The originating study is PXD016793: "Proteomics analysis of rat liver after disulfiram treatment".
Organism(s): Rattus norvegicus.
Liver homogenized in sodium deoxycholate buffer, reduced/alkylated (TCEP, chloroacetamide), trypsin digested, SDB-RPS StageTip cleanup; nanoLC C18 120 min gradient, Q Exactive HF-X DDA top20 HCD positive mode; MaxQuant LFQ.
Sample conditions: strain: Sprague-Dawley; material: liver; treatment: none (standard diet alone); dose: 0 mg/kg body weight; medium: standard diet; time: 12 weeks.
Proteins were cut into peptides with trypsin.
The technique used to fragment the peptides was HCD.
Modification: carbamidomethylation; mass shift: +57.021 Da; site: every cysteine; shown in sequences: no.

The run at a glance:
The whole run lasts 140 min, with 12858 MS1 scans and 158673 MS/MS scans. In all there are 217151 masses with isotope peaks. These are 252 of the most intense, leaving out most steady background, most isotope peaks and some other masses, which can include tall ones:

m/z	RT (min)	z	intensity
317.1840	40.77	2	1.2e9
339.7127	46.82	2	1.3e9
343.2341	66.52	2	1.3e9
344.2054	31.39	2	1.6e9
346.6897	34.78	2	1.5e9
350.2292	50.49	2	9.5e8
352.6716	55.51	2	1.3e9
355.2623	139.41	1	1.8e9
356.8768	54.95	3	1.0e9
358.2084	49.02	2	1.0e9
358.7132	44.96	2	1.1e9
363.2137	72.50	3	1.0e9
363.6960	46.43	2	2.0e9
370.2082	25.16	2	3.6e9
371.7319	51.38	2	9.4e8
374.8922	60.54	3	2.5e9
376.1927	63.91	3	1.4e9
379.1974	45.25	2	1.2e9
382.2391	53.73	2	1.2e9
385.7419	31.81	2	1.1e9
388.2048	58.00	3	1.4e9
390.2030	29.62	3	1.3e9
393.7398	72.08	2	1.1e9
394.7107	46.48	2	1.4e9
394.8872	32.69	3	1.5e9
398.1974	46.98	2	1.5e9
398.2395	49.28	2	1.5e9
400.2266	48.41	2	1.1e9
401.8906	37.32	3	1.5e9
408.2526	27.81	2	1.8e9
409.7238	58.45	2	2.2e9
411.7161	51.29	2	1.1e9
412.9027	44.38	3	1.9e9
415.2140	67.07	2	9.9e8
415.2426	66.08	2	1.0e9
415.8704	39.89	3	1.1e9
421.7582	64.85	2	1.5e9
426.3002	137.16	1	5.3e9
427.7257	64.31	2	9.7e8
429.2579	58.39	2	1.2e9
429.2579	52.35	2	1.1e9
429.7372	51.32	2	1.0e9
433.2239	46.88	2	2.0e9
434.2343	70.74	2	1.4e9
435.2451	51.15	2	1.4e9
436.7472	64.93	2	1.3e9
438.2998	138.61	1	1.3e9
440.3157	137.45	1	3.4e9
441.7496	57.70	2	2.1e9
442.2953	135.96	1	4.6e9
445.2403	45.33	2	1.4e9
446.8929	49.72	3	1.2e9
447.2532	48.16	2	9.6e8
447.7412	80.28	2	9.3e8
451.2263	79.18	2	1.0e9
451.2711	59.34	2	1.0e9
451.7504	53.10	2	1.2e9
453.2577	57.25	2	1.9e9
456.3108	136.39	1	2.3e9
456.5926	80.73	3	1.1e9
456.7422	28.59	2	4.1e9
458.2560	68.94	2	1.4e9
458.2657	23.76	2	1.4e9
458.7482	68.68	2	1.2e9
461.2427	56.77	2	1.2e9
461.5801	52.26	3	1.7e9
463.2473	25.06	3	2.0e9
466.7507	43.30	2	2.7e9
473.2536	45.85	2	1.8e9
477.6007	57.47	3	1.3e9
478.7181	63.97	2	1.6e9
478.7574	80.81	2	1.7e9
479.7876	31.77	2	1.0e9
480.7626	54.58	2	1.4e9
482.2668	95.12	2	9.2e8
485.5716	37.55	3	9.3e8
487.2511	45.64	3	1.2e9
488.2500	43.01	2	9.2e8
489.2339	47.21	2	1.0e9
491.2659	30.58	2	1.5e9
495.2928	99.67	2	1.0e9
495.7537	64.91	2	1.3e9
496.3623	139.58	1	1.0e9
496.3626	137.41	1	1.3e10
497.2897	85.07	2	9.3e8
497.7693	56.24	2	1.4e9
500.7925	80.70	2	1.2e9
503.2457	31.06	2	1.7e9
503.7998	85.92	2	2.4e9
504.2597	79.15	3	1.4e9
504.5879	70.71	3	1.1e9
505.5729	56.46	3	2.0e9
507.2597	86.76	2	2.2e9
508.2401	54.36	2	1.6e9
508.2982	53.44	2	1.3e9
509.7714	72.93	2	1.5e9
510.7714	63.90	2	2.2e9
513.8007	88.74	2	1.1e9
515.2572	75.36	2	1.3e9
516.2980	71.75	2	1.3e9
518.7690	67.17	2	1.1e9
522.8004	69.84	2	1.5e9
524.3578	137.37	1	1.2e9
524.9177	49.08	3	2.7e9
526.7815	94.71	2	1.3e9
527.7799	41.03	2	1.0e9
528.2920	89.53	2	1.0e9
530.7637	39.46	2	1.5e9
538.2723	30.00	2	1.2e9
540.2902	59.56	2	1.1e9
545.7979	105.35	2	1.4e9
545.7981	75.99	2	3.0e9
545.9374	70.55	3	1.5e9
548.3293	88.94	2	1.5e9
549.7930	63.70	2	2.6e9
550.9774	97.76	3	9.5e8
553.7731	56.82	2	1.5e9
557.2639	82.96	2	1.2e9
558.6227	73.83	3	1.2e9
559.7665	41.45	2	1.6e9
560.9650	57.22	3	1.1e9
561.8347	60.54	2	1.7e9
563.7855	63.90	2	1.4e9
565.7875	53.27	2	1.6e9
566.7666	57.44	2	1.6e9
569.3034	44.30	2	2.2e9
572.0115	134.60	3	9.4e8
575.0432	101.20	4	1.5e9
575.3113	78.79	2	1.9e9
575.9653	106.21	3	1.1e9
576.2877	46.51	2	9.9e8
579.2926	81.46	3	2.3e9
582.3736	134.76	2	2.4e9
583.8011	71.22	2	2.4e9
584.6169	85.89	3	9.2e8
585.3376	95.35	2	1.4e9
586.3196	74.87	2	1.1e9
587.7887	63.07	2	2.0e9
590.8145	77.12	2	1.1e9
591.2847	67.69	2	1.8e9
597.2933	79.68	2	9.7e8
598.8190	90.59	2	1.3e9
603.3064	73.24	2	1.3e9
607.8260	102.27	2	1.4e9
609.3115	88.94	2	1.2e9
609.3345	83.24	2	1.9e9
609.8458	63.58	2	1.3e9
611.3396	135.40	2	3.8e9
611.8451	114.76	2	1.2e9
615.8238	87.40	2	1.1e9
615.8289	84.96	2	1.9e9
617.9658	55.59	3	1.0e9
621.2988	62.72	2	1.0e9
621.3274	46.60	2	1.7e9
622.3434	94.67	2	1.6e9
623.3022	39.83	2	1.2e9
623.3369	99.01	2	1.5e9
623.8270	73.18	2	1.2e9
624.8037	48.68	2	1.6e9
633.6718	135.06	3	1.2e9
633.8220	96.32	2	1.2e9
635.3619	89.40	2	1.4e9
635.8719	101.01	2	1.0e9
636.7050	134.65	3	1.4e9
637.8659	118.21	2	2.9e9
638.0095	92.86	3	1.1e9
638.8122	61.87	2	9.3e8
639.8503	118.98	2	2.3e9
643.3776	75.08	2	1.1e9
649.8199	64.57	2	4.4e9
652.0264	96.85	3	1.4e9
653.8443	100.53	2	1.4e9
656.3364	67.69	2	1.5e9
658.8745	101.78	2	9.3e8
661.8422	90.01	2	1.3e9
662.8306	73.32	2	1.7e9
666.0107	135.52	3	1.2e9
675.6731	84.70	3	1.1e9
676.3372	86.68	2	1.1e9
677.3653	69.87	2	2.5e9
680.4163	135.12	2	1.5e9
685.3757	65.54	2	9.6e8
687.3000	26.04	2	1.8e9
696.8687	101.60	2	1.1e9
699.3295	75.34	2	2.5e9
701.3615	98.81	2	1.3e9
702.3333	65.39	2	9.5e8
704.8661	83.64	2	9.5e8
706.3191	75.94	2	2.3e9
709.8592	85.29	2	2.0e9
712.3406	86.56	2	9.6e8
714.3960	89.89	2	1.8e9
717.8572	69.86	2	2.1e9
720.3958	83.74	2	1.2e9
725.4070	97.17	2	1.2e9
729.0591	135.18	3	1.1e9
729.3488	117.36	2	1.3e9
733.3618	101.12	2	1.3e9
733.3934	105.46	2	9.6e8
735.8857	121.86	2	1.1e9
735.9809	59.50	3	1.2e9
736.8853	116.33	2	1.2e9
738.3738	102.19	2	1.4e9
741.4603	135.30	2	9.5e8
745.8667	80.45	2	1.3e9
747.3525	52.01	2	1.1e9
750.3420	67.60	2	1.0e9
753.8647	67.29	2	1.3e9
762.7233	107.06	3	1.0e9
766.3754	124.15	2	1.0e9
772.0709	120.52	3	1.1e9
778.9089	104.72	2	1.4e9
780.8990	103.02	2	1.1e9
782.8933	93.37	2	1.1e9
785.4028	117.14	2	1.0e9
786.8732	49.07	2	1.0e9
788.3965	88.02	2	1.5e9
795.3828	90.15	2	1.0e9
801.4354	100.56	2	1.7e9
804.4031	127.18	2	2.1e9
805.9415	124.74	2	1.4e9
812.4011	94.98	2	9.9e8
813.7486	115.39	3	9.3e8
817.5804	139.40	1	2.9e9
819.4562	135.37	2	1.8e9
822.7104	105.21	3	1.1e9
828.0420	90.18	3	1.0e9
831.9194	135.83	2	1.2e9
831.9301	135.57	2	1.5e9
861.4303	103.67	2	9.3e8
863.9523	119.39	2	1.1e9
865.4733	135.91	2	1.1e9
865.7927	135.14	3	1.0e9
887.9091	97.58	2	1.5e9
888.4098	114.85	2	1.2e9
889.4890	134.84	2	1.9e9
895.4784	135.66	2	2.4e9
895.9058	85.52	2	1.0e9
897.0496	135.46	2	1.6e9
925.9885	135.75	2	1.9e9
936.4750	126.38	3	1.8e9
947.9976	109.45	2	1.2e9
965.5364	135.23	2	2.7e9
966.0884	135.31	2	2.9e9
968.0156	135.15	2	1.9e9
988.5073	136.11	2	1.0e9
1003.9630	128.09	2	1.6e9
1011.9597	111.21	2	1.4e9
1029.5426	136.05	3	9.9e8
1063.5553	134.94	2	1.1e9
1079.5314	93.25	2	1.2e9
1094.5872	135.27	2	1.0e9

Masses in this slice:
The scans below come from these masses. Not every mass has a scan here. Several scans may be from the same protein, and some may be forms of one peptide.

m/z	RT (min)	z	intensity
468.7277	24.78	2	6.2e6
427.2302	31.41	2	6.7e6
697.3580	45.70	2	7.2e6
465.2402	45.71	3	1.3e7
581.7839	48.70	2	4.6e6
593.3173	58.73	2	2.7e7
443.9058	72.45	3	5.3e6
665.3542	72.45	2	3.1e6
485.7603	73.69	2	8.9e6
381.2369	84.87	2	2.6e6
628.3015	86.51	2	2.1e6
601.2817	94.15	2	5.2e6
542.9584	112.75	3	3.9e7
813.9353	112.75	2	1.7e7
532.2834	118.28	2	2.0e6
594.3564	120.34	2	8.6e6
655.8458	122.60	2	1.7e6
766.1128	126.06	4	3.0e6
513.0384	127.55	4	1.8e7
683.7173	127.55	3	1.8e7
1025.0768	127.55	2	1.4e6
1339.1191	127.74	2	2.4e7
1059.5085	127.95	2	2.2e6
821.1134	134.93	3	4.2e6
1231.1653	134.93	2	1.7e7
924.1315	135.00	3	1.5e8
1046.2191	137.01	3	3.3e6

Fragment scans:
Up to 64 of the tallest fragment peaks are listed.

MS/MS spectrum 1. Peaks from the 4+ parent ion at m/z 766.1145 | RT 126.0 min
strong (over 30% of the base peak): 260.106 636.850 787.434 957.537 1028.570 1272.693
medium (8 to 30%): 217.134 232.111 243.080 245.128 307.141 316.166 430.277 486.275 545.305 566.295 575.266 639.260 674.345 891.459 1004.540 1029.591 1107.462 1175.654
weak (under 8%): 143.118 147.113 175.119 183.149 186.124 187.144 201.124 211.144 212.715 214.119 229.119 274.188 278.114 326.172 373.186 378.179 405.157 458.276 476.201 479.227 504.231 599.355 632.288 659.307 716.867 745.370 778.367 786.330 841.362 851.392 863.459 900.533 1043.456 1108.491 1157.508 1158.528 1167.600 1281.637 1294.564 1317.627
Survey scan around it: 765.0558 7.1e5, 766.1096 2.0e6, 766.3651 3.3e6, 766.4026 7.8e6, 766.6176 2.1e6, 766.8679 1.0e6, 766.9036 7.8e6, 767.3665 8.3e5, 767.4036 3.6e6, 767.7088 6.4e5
Peaks accounted for: 891.459 = b8, 1004.540 = b9, 307.141 = y2, 566.295 = b5, 639.260 = y5, 786.330 = y6, 841.362 = y14++, 778.367 = b7, 1157.508 = y10, 201.124 = a2, 1043.456 = y9, 479.227 = y4, 229.119 = b2, 147.113 = y1, 1167.600 = b10, 1281.637 = b11, 1294.564 = y11, 378.179 = y3, 863.459 = a8, 632.288 = y16+++
Assignment: LDSLHPDLIYNVSWNHNGSLFCTACK (near certain, 99%)
From: Coronin-1B (Coro1b, O89046)

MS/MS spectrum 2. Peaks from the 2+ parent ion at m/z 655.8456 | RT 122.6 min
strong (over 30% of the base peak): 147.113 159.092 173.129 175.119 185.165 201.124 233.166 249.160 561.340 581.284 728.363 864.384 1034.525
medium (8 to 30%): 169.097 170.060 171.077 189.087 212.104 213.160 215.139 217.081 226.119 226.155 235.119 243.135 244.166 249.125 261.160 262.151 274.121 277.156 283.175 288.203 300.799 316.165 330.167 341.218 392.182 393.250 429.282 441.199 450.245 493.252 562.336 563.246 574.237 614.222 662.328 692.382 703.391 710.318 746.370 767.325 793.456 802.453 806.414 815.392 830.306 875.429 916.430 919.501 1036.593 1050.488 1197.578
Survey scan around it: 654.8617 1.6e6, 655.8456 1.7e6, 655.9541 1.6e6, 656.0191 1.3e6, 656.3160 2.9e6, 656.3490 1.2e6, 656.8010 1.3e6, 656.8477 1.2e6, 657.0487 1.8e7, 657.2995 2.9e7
Peaks accounted for: 249.160 = a2, 147.113 = y1, 1034.525 = y9, 561.340 = y5, 392.182 = b3, 806.414 = y7, 277.156 = b2, 692.382 = y6, 393.250 = y3, 919.501 = y8, 1197.578 = y10
Assignment: LYDLNMPAFVK (near certain, 99%)
From: Cytoplasmic protein (Nck1, A0A9K3Y859)

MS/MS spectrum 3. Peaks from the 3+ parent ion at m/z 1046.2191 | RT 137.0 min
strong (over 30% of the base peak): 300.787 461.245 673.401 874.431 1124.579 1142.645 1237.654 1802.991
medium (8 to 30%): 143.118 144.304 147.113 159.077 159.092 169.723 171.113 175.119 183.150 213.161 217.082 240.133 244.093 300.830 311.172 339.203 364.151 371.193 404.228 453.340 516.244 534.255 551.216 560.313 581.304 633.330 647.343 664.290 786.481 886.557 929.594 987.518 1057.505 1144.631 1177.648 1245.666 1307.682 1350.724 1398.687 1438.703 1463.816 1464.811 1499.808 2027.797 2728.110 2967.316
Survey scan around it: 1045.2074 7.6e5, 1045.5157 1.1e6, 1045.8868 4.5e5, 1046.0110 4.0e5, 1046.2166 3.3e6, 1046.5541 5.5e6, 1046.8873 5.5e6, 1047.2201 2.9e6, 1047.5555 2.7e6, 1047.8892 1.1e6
Peaks accounted for: 874.431 = y7, 1124.579 = y9, 1237.654 = y10, 1802.991 = y15, 1350.724 = y11, 534.255 = b5, 240.133 = b3-H2O, 551.216 = y4, 1464.811 = y12 iso1, 987.518 = y8, 364.151 = internal-SEF, 664.290 = y5, 143.118 = a2, 1245.666 = y22++, 171.113 = b2, 516.244 = b5-H2O, 647.343 = b6, 1463.816 = y12, 147.113 = y1
Assignment: GISEFIVMAADAEPLEIILHLPLLCEDK (very likely, 90%)
From: NHP2-like protein 1 (Snu13, P55770)

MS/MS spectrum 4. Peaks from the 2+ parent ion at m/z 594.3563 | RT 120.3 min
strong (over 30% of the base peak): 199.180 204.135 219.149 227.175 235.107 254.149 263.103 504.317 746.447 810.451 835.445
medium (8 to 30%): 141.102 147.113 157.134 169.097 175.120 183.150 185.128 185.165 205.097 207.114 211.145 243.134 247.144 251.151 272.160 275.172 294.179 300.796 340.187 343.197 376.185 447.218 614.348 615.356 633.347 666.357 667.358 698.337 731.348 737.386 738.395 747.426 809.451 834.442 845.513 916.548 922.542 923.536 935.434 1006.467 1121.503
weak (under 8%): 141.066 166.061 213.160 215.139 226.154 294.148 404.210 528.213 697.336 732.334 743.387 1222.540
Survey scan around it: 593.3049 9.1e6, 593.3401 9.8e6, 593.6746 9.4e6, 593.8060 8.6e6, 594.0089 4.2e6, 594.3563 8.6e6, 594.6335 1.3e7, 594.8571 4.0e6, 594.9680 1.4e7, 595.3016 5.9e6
Peaks accounted for: 504.317 = y4, 746.447 = y6, 254.149 = b3-H2O, 916.548 = y8, 294.179 = y2, 147.113 = y1, 343.197 = b4, 845.513 = y7, 272.160 = b3, 340.187 = internal-IEP, 141.066 = b2-H2O
Assignment: GTIAVIEPIFK (near certain, 99%)
From: Cytochrome P450 2B1 (Cyp2b1, P00176) (or a close relative)

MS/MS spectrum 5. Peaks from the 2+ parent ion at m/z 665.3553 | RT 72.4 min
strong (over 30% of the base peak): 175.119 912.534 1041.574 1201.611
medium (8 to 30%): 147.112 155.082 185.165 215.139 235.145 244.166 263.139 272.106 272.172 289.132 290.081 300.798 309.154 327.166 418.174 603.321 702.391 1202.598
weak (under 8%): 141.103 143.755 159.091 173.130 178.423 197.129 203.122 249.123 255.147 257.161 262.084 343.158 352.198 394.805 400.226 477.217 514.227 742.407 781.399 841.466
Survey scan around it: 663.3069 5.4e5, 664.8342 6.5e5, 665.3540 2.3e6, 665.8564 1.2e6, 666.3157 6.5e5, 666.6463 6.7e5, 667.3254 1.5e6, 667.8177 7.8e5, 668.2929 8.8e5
Peaks accounted for: 912.534 = y8, 1041.574 = y9, 1201.611 = y10, 175.119 = y1, 702.391 = y6, 272.172 = y2, 289.132 = b2, 603.321 = y5, 418.174 = b3, 290.081 = internal-CE, 272.106 = b2-NH3, 197.129 = internal-VP, 255.147 = y2-NH3, 262.084 = internal-CE-CO
Assignment: KCEPIVMTVPR (near certain, 99%)
From: Coronin-1B (Coro1b, O89046) (or a close relative)

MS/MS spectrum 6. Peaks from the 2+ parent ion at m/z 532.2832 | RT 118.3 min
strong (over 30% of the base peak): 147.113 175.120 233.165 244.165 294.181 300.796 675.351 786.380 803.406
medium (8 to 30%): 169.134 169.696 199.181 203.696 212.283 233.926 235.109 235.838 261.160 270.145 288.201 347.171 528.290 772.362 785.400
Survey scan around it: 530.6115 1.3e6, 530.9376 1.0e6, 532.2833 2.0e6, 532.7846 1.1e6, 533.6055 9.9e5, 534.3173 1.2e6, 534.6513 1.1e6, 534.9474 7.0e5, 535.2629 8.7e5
Peaks accounted for: 233.165 = a2, 147.113 = y1, 294.181 = y2, 675.351 = y5, 786.380 = y6-NH3, 803.406 = y6, 347.171 = internal-QFA, 261.160 = b2, 235.109 = internal-AY
Assignment: FLQFAYFK (near certain, 99%)
From: Cartilage associated protein (Crtap, A0A096MK61)

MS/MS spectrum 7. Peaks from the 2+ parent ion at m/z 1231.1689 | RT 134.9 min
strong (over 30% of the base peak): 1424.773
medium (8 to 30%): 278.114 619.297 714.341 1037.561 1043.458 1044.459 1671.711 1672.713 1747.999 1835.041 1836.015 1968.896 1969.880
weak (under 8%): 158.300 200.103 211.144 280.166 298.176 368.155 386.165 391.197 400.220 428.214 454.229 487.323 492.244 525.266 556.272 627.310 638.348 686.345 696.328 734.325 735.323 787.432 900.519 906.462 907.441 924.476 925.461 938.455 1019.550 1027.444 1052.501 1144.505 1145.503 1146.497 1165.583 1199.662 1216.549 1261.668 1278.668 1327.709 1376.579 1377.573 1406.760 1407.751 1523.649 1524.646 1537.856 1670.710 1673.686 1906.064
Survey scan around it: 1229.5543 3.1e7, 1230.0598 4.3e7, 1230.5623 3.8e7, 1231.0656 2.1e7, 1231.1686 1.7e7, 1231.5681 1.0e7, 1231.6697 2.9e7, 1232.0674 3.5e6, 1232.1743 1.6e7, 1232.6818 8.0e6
Peaks accounted for: 1424.773 = y14, 1747.999 = y17, 1037.561 = b11, 714.341 = b8, 1835.041 = y18, 924.476 = b10, 627.310 = b7, 1407.751 = y14-NH3, 787.432 = y7, 696.328 = b8-H2O, 1537.856 = y15, 1019.550 = b11-H2O, 1199.662 = y11, 1906.064 = y19, 298.176 = internal-SPL, 525.266 = internal-PGAGEI, 428.214 = b5, 900.519 = y8, 400.220 = a5, 280.166 = internal-SPL-H2O, 386.165 = internal-EGAQ, 906.462 = b10-H2O, 1327.709 = y13, 1406.760 = y14-H2O, 556.272 = b6, 200.103 = internal-AQ, 211.144 = internal-PL, 686.345 = a8, 487.323 = y4
Assignment: GIEGAQASPLIPGAGEIINADNIIK (very likely, 90%)
From: ATP-binding cassette sub-family D member 3 (Abcd3, P16970)

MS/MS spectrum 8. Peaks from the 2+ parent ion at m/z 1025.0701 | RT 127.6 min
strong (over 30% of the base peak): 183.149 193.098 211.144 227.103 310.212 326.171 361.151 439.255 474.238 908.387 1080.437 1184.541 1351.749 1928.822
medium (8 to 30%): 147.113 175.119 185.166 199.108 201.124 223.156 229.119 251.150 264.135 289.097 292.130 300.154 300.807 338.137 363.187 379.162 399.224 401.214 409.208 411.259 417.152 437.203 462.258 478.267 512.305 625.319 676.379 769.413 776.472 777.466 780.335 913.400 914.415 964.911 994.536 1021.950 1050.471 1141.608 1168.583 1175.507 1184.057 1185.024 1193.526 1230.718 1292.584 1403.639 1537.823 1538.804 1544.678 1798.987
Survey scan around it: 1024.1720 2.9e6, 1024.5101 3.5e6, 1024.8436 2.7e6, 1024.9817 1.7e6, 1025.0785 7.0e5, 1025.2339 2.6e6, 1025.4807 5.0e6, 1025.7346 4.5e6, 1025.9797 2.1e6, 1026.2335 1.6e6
Peaks accounted for: 1351.749 = y12, 401.214 = y3, 399.224 = b4, 1537.823 = y13, 185.166 = a2, 994.536 = y9, 175.119 = y1, 676.379 = y12++, 769.413 = y13++, 512.305 = b5, 1141.608 = y10
Assignment: VLGELWPLFGGHLTKPER (very likely, 90%)
From: ATP-binding cassette sub-family D member 3 (Abcd3, P16970)

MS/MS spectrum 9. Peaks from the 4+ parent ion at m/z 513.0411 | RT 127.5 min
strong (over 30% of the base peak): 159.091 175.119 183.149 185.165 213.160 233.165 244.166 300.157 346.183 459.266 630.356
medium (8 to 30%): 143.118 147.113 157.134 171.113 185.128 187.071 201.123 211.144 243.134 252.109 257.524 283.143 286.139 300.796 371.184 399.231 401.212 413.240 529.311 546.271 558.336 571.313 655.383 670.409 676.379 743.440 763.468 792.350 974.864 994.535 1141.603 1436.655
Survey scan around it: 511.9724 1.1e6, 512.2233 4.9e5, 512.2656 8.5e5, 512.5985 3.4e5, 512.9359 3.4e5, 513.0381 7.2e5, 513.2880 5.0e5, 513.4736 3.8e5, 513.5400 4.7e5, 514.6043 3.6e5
Same neutral mass as scan 8, at another charge and at about the same time. Shared peaks include that scan's b4, y1, y3, y9, y10 and y12++.
Peaks accounted for: 159.091 = W immonium, 185.165 = a2, 183.149 = internal-PL-CO, 175.119 = y1, 630.356 = y5, 300.157 = internal-LGE, 213.160 = b2, 211.144 = internal-PL, 401.212 = y3, 187.071 = internal-GE, 743.440 = y6, 571.313 = y10++, 1141.603 = y10, 171.113 = internal-LG, 676.379 = y12++, 994.535 = y9, 399.231 = b4, 252.109 = internal-GGH, 143.118 = internal-LG-CO, 243.134 = internal-EL, 529.311 = y4, 413.240 = internal-LGEL
Assignment: VLGELWPLFGGHLTKPER (very likely, 90%)
From: ATP-binding cassette sub-family D member 3 (Abcd3, P16970)

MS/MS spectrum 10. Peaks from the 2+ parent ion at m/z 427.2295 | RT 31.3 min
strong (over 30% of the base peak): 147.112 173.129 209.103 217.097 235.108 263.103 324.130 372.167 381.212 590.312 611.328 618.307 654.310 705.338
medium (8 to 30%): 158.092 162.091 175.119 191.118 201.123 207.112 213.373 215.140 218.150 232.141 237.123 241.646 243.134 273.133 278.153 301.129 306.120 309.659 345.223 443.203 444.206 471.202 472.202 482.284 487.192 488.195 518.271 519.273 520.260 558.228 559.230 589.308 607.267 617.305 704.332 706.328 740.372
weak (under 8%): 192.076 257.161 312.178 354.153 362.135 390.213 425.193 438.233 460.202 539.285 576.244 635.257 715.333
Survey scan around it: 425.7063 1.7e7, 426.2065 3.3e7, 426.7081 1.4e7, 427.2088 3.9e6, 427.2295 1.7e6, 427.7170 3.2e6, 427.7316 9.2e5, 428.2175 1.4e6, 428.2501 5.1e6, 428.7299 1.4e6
Peaks accounted for: 611.328 = y5, 215.140 = a2, 175.119 = y1, 740.372 = y6, 482.284 = y4, 345.223 = y3, 243.134 = b2, 232.141 = y2, 158.092 = y1-NH3, 241.646 = y4++
Assignment: LEEHLGR (near certain, 99%)
From: Coronin-1B (Coro1b, O89046)
Probable second peptide in the scan: FDAHYAK (2+), giving 147.112 = y1, 218.150 = y2, 263.103 = b2, 381.212 = y3, 471.202 = b4, 518.271 = y4, 589.308 = y5

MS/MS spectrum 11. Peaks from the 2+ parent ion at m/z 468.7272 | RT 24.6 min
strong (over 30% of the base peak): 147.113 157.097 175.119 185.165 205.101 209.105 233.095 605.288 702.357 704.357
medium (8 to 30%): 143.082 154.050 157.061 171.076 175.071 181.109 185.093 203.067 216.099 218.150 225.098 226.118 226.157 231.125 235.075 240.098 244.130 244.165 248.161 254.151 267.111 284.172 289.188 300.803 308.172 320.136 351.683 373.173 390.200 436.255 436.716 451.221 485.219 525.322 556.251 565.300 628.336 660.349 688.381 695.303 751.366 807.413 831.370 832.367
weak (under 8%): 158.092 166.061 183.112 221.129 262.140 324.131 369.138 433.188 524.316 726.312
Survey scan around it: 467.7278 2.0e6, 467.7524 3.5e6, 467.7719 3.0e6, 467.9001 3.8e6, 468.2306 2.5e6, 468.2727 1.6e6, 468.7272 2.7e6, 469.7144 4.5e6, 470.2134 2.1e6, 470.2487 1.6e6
Peaks accounted for: 147.113 = y1, 205.101 = a2, 704.357 = y6, 605.288 = y5, 233.095 = b2, 244.130 = y2-H2O, 390.200 = y3, 373.173 = y3-NH3, 262.140 = y2
Assignment: TMVSQQDK (near certain, 98%)
From: ATP-binding cassette sub-family D member 3 (Abcd3, P16970)

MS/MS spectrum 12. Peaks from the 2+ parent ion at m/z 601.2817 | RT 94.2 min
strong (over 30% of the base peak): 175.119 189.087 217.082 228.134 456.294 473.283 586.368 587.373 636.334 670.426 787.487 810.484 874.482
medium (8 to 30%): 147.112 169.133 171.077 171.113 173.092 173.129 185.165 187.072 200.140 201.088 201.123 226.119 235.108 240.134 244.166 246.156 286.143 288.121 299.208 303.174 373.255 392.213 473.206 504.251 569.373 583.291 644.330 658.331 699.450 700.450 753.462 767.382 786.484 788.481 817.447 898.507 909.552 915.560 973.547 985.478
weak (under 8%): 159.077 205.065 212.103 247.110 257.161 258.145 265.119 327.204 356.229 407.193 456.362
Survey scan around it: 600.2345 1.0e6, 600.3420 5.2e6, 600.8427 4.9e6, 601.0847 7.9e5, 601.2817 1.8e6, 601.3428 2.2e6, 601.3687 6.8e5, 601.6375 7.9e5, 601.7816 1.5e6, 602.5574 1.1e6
Peaks accounted for: 217.082 = b2, 636.334 = y6, 189.087 = a2, 147.112 = y1, 288.121 = b3, 985.478 = y9, 392.213 = y4
Assignment: SEAFMPFSTGK (near certain, 99%)
From: Cytochrome P450 2B1 (Cyp2b1, P00176) (or a close relative)

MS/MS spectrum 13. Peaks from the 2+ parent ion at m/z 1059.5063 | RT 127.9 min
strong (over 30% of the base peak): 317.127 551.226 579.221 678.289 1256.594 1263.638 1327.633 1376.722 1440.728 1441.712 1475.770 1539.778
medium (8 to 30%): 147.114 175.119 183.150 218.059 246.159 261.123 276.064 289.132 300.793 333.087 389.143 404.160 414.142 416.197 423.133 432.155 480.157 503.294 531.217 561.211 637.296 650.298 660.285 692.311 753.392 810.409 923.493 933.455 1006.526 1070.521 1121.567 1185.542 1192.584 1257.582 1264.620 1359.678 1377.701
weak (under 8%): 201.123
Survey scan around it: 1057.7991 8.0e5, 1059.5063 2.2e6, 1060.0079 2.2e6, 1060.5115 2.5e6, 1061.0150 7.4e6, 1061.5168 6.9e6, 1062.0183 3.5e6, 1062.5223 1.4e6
Peaks accounted for: 1327.633 = y13, 1440.728 = y14, 1263.638 = y13-CH4SO, 1539.778 = y15, 317.127 = internal-CGV, 579.221 = b5, 1256.594 = y12, 1376.722 = y14-CH4SO, 678.289 = b6, 551.226 = a5, 1070.521 = y10, 1185.542 = y11, 175.119 = y1, 810.409 = y8, 432.155 = internal-DCGV, 1006.526 = y10-CH4SO, 480.157 = b4, 503.294 = y5, 333.087 = internal-DCG, 923.493 = y9, 416.197 = internal-CGVV, 650.298 = a6, 753.392 = y7, 561.211 = b5-H2O, 423.133 = b3, 660.285 = b6-H2O, 933.455 = b9, 276.064 = internal-DC, 218.059 = internal-CG, 246.159 = y2, 201.123 = internal-SL
Assignment: FDCGVVIAADM(+15.99)LGSYGSLAR (near certain, 99%)
From: Proteasome subunit beta type-4 (Psmb4, P34067)

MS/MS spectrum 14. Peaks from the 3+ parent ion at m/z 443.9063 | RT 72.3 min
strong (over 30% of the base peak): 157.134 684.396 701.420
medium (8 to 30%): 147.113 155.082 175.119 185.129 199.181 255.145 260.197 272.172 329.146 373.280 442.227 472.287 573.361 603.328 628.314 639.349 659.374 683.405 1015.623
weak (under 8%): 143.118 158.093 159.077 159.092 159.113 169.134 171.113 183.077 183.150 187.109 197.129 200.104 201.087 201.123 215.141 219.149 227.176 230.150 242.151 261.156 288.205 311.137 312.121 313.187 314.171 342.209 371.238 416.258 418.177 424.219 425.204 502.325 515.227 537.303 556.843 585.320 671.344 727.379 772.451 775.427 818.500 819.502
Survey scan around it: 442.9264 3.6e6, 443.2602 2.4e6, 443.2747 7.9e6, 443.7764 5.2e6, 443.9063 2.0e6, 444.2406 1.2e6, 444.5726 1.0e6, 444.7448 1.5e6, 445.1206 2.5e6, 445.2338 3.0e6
Same neutral mass as scan 5, in a different charge state and at about the same time. The peaks in common include scan 5's b3, y1, y2 and y5.
Peaks accounted for: 472.287 = y4, 603.328 = y5, 175.119 = y1, 272.172 = y2, 628.314 = b5, 255.145 = y2-NH3, 371.238 = y3, 515.227 = b4, 418.177 = b3, 727.379 = b6, 585.320 = y5-H2O, 158.093 = y1-NH3
Assignment: KCEPIVMTVPR (near certain, 99%)
From: Coronin-1B (Coro1b, O89046) (or a close relative)

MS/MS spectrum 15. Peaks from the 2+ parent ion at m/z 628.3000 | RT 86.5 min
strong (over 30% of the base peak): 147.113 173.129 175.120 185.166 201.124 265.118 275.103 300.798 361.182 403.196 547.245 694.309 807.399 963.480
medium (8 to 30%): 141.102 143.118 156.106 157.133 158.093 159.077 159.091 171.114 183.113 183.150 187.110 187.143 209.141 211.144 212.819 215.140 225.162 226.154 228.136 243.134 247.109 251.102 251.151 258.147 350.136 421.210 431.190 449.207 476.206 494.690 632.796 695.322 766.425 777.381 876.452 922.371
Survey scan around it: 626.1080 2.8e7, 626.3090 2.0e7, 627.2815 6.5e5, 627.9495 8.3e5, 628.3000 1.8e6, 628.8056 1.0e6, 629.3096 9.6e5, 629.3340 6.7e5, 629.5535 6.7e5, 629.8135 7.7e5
Peaks accounted for: 807.399 = y7, 694.309 = y6, 175.120 = y1, 361.182 = y3, 275.103 = b2-H2O, 547.245 = y5, 265.118 = a2, 963.480 = y9, 476.206 = y4, 350.136 = b3, 421.210 = a4, 431.190 = b4-H2O, 449.207 = b4, 158.093 = y1-NH3
Assignment: EYGVIFAN(+0.98)GER (near certain, 99%)
From: Cytochrome P450 2B1 (Cyp2b1, P00176) (or a close relative)

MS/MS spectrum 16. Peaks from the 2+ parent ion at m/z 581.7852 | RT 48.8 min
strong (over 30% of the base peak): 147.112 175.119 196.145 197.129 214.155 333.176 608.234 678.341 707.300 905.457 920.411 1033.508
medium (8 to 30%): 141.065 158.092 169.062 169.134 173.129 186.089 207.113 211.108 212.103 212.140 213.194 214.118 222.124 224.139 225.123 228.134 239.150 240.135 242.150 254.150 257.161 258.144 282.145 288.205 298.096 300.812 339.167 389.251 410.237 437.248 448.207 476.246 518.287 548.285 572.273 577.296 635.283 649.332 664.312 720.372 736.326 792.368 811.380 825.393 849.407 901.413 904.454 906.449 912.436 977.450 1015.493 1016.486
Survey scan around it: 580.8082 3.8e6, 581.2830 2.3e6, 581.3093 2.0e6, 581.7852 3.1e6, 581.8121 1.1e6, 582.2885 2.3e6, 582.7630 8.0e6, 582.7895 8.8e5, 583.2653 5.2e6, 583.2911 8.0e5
Peaks accounted for: 175.119 = y1, 720.372 = y6, 849.407 = y7, 649.332 = y5, 158.092 = a2, 518.287 = y4, 186.089 = b2, 389.251 = y3, 169.062 = b2-NH3, 288.205 = y2
Assignment: ANQEAMETLR (very likely, 90%)
From: Partitioning defective 3 homolog (Pard3, Q9Z340)
Probable second peptide in the scan: QLGGVVCDGEK (2+), giving 147.112 = y1, 242.150 = b2, 333.176 = y3, 448.207 = y4, 608.234 = y5, 707.300 = y6, 920.411 = y9

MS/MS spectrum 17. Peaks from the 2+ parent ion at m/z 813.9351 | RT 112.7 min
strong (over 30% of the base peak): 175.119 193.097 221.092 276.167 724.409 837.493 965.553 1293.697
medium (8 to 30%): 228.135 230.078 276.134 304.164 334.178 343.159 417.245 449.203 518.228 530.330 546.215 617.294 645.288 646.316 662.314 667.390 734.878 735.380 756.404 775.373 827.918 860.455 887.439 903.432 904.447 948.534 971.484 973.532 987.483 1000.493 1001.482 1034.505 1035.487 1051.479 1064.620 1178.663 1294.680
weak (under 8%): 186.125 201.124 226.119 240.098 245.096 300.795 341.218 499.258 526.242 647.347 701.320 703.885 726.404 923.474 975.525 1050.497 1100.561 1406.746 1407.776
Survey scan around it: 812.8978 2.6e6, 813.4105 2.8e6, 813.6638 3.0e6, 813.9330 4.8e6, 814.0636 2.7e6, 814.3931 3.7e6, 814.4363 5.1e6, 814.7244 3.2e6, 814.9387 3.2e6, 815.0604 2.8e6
Peaks accounted for: 965.553 = y8, 724.409 = y6, 837.493 = y7, 193.097 = a2, 221.092 = b2, 1293.697 = y11, 175.119 = y1, 1064.620 = y9, 1178.663 = y10, 417.245 = y3, 667.390 = y5, 948.534 = y8-NH3, 645.288 = b6-NH3, 530.330 = y4, 304.164 = y2, 334.178 = b3, 546.215 = b5-NH3, 228.135 = internal-VQ, 662.314 = b6, 343.159 = internal-LDN, 230.078 = internal-DN, 449.203 = b4, 647.347 = y11++, 703.885 = y12++, 341.218 = internal-VQL
Assignment: GYLDNVQLGHILER (near certain, 99%)
From: ATP-binding cassette sub-family D member 3 (Abcd3, P16970)

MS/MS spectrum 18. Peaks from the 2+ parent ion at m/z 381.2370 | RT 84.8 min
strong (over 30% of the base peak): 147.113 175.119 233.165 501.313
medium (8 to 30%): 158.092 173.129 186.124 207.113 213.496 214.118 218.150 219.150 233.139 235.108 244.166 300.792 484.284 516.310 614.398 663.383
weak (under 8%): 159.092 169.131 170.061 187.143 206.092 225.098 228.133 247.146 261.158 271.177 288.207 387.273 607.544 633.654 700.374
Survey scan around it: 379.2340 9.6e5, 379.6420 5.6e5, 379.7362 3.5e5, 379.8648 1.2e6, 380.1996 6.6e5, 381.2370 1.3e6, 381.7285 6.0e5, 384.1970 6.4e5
Peaks accounted for: 501.313 = y5, 233.165 = a2, 175.119 = y1, 484.284 = y5-NH3, 214.118 = internal-GGV, 158.092 = y1-NH3, 387.273 = y3, 261.158 = b2, 271.177 = y2-NH3, 288.207 = y2
Assignment: LFGGVLR (long shot, 35%); alternatively FIAAALR (long shot, 15%); alternatively another sequence or form (toss-up, 50%)
Different peptides fit this precursor.
From: Cartilage associated protein (Crtap, A0A096MK61), if the peptide is right

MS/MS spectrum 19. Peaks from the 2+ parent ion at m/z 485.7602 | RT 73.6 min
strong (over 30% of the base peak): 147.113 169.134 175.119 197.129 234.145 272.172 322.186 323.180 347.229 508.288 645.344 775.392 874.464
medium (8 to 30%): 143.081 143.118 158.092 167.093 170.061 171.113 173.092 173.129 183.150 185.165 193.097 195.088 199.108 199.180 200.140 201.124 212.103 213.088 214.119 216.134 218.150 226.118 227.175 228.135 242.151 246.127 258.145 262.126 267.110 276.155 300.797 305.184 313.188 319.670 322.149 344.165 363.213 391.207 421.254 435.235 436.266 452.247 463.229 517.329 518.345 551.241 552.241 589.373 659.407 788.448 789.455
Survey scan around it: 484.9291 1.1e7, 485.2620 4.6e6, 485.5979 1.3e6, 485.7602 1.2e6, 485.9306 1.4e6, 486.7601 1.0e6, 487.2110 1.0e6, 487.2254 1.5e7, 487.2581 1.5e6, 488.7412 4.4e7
Peaks accounted for: 508.288 = y4, 175.119 = y1, 645.344 = y5, 322.186 = y2, 323.180 = y5++, 158.092 = y1-NH3, 435.235 = a4, 463.229 = b4, 421.254 = y3, 213.088 = b2
Assignment: (-17.03)-QTIHSVFR (near certain, 99%)
From: ATP-binding cassette sub-family D member 3 (Abcd3, P16970)

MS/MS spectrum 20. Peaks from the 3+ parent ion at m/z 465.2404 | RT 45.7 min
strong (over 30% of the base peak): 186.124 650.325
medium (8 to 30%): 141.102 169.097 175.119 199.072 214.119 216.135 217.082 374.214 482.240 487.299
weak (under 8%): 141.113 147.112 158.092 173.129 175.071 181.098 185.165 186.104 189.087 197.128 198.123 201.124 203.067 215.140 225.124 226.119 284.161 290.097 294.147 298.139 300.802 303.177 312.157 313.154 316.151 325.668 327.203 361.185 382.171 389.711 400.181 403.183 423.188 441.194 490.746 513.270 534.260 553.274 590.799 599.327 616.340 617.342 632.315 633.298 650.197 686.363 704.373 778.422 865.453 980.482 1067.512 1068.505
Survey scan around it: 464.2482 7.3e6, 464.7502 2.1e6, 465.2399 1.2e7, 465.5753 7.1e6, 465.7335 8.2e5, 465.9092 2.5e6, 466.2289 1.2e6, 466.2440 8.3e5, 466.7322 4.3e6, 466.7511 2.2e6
Peaks accounted for: 650.325 = y6, 186.124 = a2, 216.135 = internal-SK, 214.119 = b2, 169.097 = internal-PA, 175.119 = y1, 141.102 = internal-PA-CO, 482.240 = y4, 553.274 = y5, 198.123 = internal-SK-H2O, 201.124 = internal-LS, 173.129 = internal-LS-CO, 778.422 = y7, 590.799 = y11++, 865.453 = y8, 203.067 = internal-SD, 534.260 = y10++, 633.298 = y6-NH3, 325.668 = y6++, 980.482 = y9, 327.203 = b3, 403.183 = internal-LSDS, 298.139 = internal-LSD-H2O, 175.071 = internal-SD-CO, 316.151 = internal-LSD, 632.315 = y6-H2O, 290.097 = internal-SDS, 226.119 = internal-PAG, 490.746 = y9++, 158.092 = y1-NH3, 389.711 = y7++, 1067.512 = y10
Assignment: NVLSDSKPAGYSR (near certain, 99%)
From: Coronin-1B (Coro1b, O89046)

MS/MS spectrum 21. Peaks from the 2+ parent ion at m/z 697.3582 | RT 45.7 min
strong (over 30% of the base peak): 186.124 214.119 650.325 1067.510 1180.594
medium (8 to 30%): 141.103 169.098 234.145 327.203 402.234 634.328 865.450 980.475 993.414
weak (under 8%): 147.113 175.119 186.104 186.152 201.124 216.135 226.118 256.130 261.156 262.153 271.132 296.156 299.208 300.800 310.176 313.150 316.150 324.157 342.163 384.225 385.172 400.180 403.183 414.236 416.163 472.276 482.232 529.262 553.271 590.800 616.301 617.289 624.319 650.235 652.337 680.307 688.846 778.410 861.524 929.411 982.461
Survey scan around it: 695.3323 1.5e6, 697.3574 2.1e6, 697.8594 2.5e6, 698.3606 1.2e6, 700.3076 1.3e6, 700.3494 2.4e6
Same neutral mass as scan 20, at another charge and at about the same time. The peaks in common include that scan's y4, y5, y6, y7, y8, y9, y10 and y11++.
Peaks accounted for: 186.124 = a2, 214.119 = b2, 650.325 = y6, 1067.510 = y10, 1180.594 = y11, 865.450 = y8, 327.203 = b3, 980.475 = y9, 169.098 = internal-PA, 141.103 = internal-PA-CO, 175.119 = y1, 201.124 = internal-LS, 216.135 = internal-SK, 778.410 = y7, 590.800 = y11++, 316.150 = internal-LSD, 482.232 = y4, 310.176 = b3-NH3, 688.846 = precursor-NH3++, 384.225 = internal-SKPA, 553.271 = y5, 226.118 = internal-PAG, 299.208 = a3, 403.183 = internal-LSDS, 414.236 = b4, 262.153 = y2, 529.262 = b5
Assignment: NVLSDSKPAGYSR (near certain, 99%)
From: Coronin-1B (Coro1b, O89046)

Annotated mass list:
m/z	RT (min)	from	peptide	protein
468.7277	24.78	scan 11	TMVSQQDK	Abcd3
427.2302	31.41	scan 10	LEEHLGR	Coro1b
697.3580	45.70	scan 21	NVLSDSKPAGYSR	Coro1b
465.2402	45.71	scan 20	NVLSDSKPAGYSR	Coro1b
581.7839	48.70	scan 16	ANQEAMETLR	Pard3
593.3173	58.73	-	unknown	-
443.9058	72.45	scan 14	KCEPIVMTVPR	Coro1b (or a close relative)
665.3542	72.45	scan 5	KCEPIVMTVPR	Coro1b (or a close relative)
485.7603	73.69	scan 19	(-17.03)-QTIHSVFR	Abcd3
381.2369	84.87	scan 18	LFGGVLR (only a guess)	Crtap, if the peptide is right
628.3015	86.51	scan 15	EYGVIFAN(+0.98)GER	Cyp2b1 (or a close relative)
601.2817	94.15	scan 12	SEAFMPFSTGK	Cyp2b1 (or a close relative)
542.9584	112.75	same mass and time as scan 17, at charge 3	GYLDNVQLGHILER	Abcd3
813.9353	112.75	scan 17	GYLDNVQLGHILER	Abcd3
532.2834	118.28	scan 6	FLQFAYFK	Crtap
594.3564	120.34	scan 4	GTIAVIEPIFK	Cyp2b1 (or a close relative)
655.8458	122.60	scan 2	LYDLNMPAFVK	Nck1
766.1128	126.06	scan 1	LDSLHPDLIYNVSWNHNGSLFCTACK	Coro1b
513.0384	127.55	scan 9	VLGELWPLFGGHLTKPER	Abcd3
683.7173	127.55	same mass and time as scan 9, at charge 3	VLGELWPLFGGHLTKPER	Abcd3
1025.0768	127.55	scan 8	VLGELWPLFGGHLTKPER	Abcd3
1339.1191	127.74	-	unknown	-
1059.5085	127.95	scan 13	FDCGVVIAADM(+15.99)LGSYGSLAR	Psmb4
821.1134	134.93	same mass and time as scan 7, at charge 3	GIEGAQASPLIPGAGEIINADNIIK	Abcd3
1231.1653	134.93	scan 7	GIEGAQASPLIPGAGEIINADNIIK	Abcd3
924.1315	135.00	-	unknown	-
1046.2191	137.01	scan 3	GISEFIVMAADAEPLEIILHLPLLCEDK	Snu13

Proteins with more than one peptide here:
- Scans 1, 5, 10, 14, 20 and 21: 4 peptides of Coronin-1B (Coro1b, O89046). These scans cover residues 171-196, 344-354, 410-422 and 472-478 of its 484 residues. 1 of the peptides could also come from a close relative.
- Scans 4, 12 and 15: 3 peptides of Cytochrome P450 2B1 (Cyp2b1, P00176). These scans cover residues 99-120 and 423-433 of its 491 residues. Each could also come from a close relative.
- Scans 7, 8, 9, 11, 17 and 19: 5 peptides of ATP-binding cassette sub-family D member 3 (Abcd3, P16970). These scans cover residues 290-297, 409-441, 485-502 and 544-557 of its 659 residues.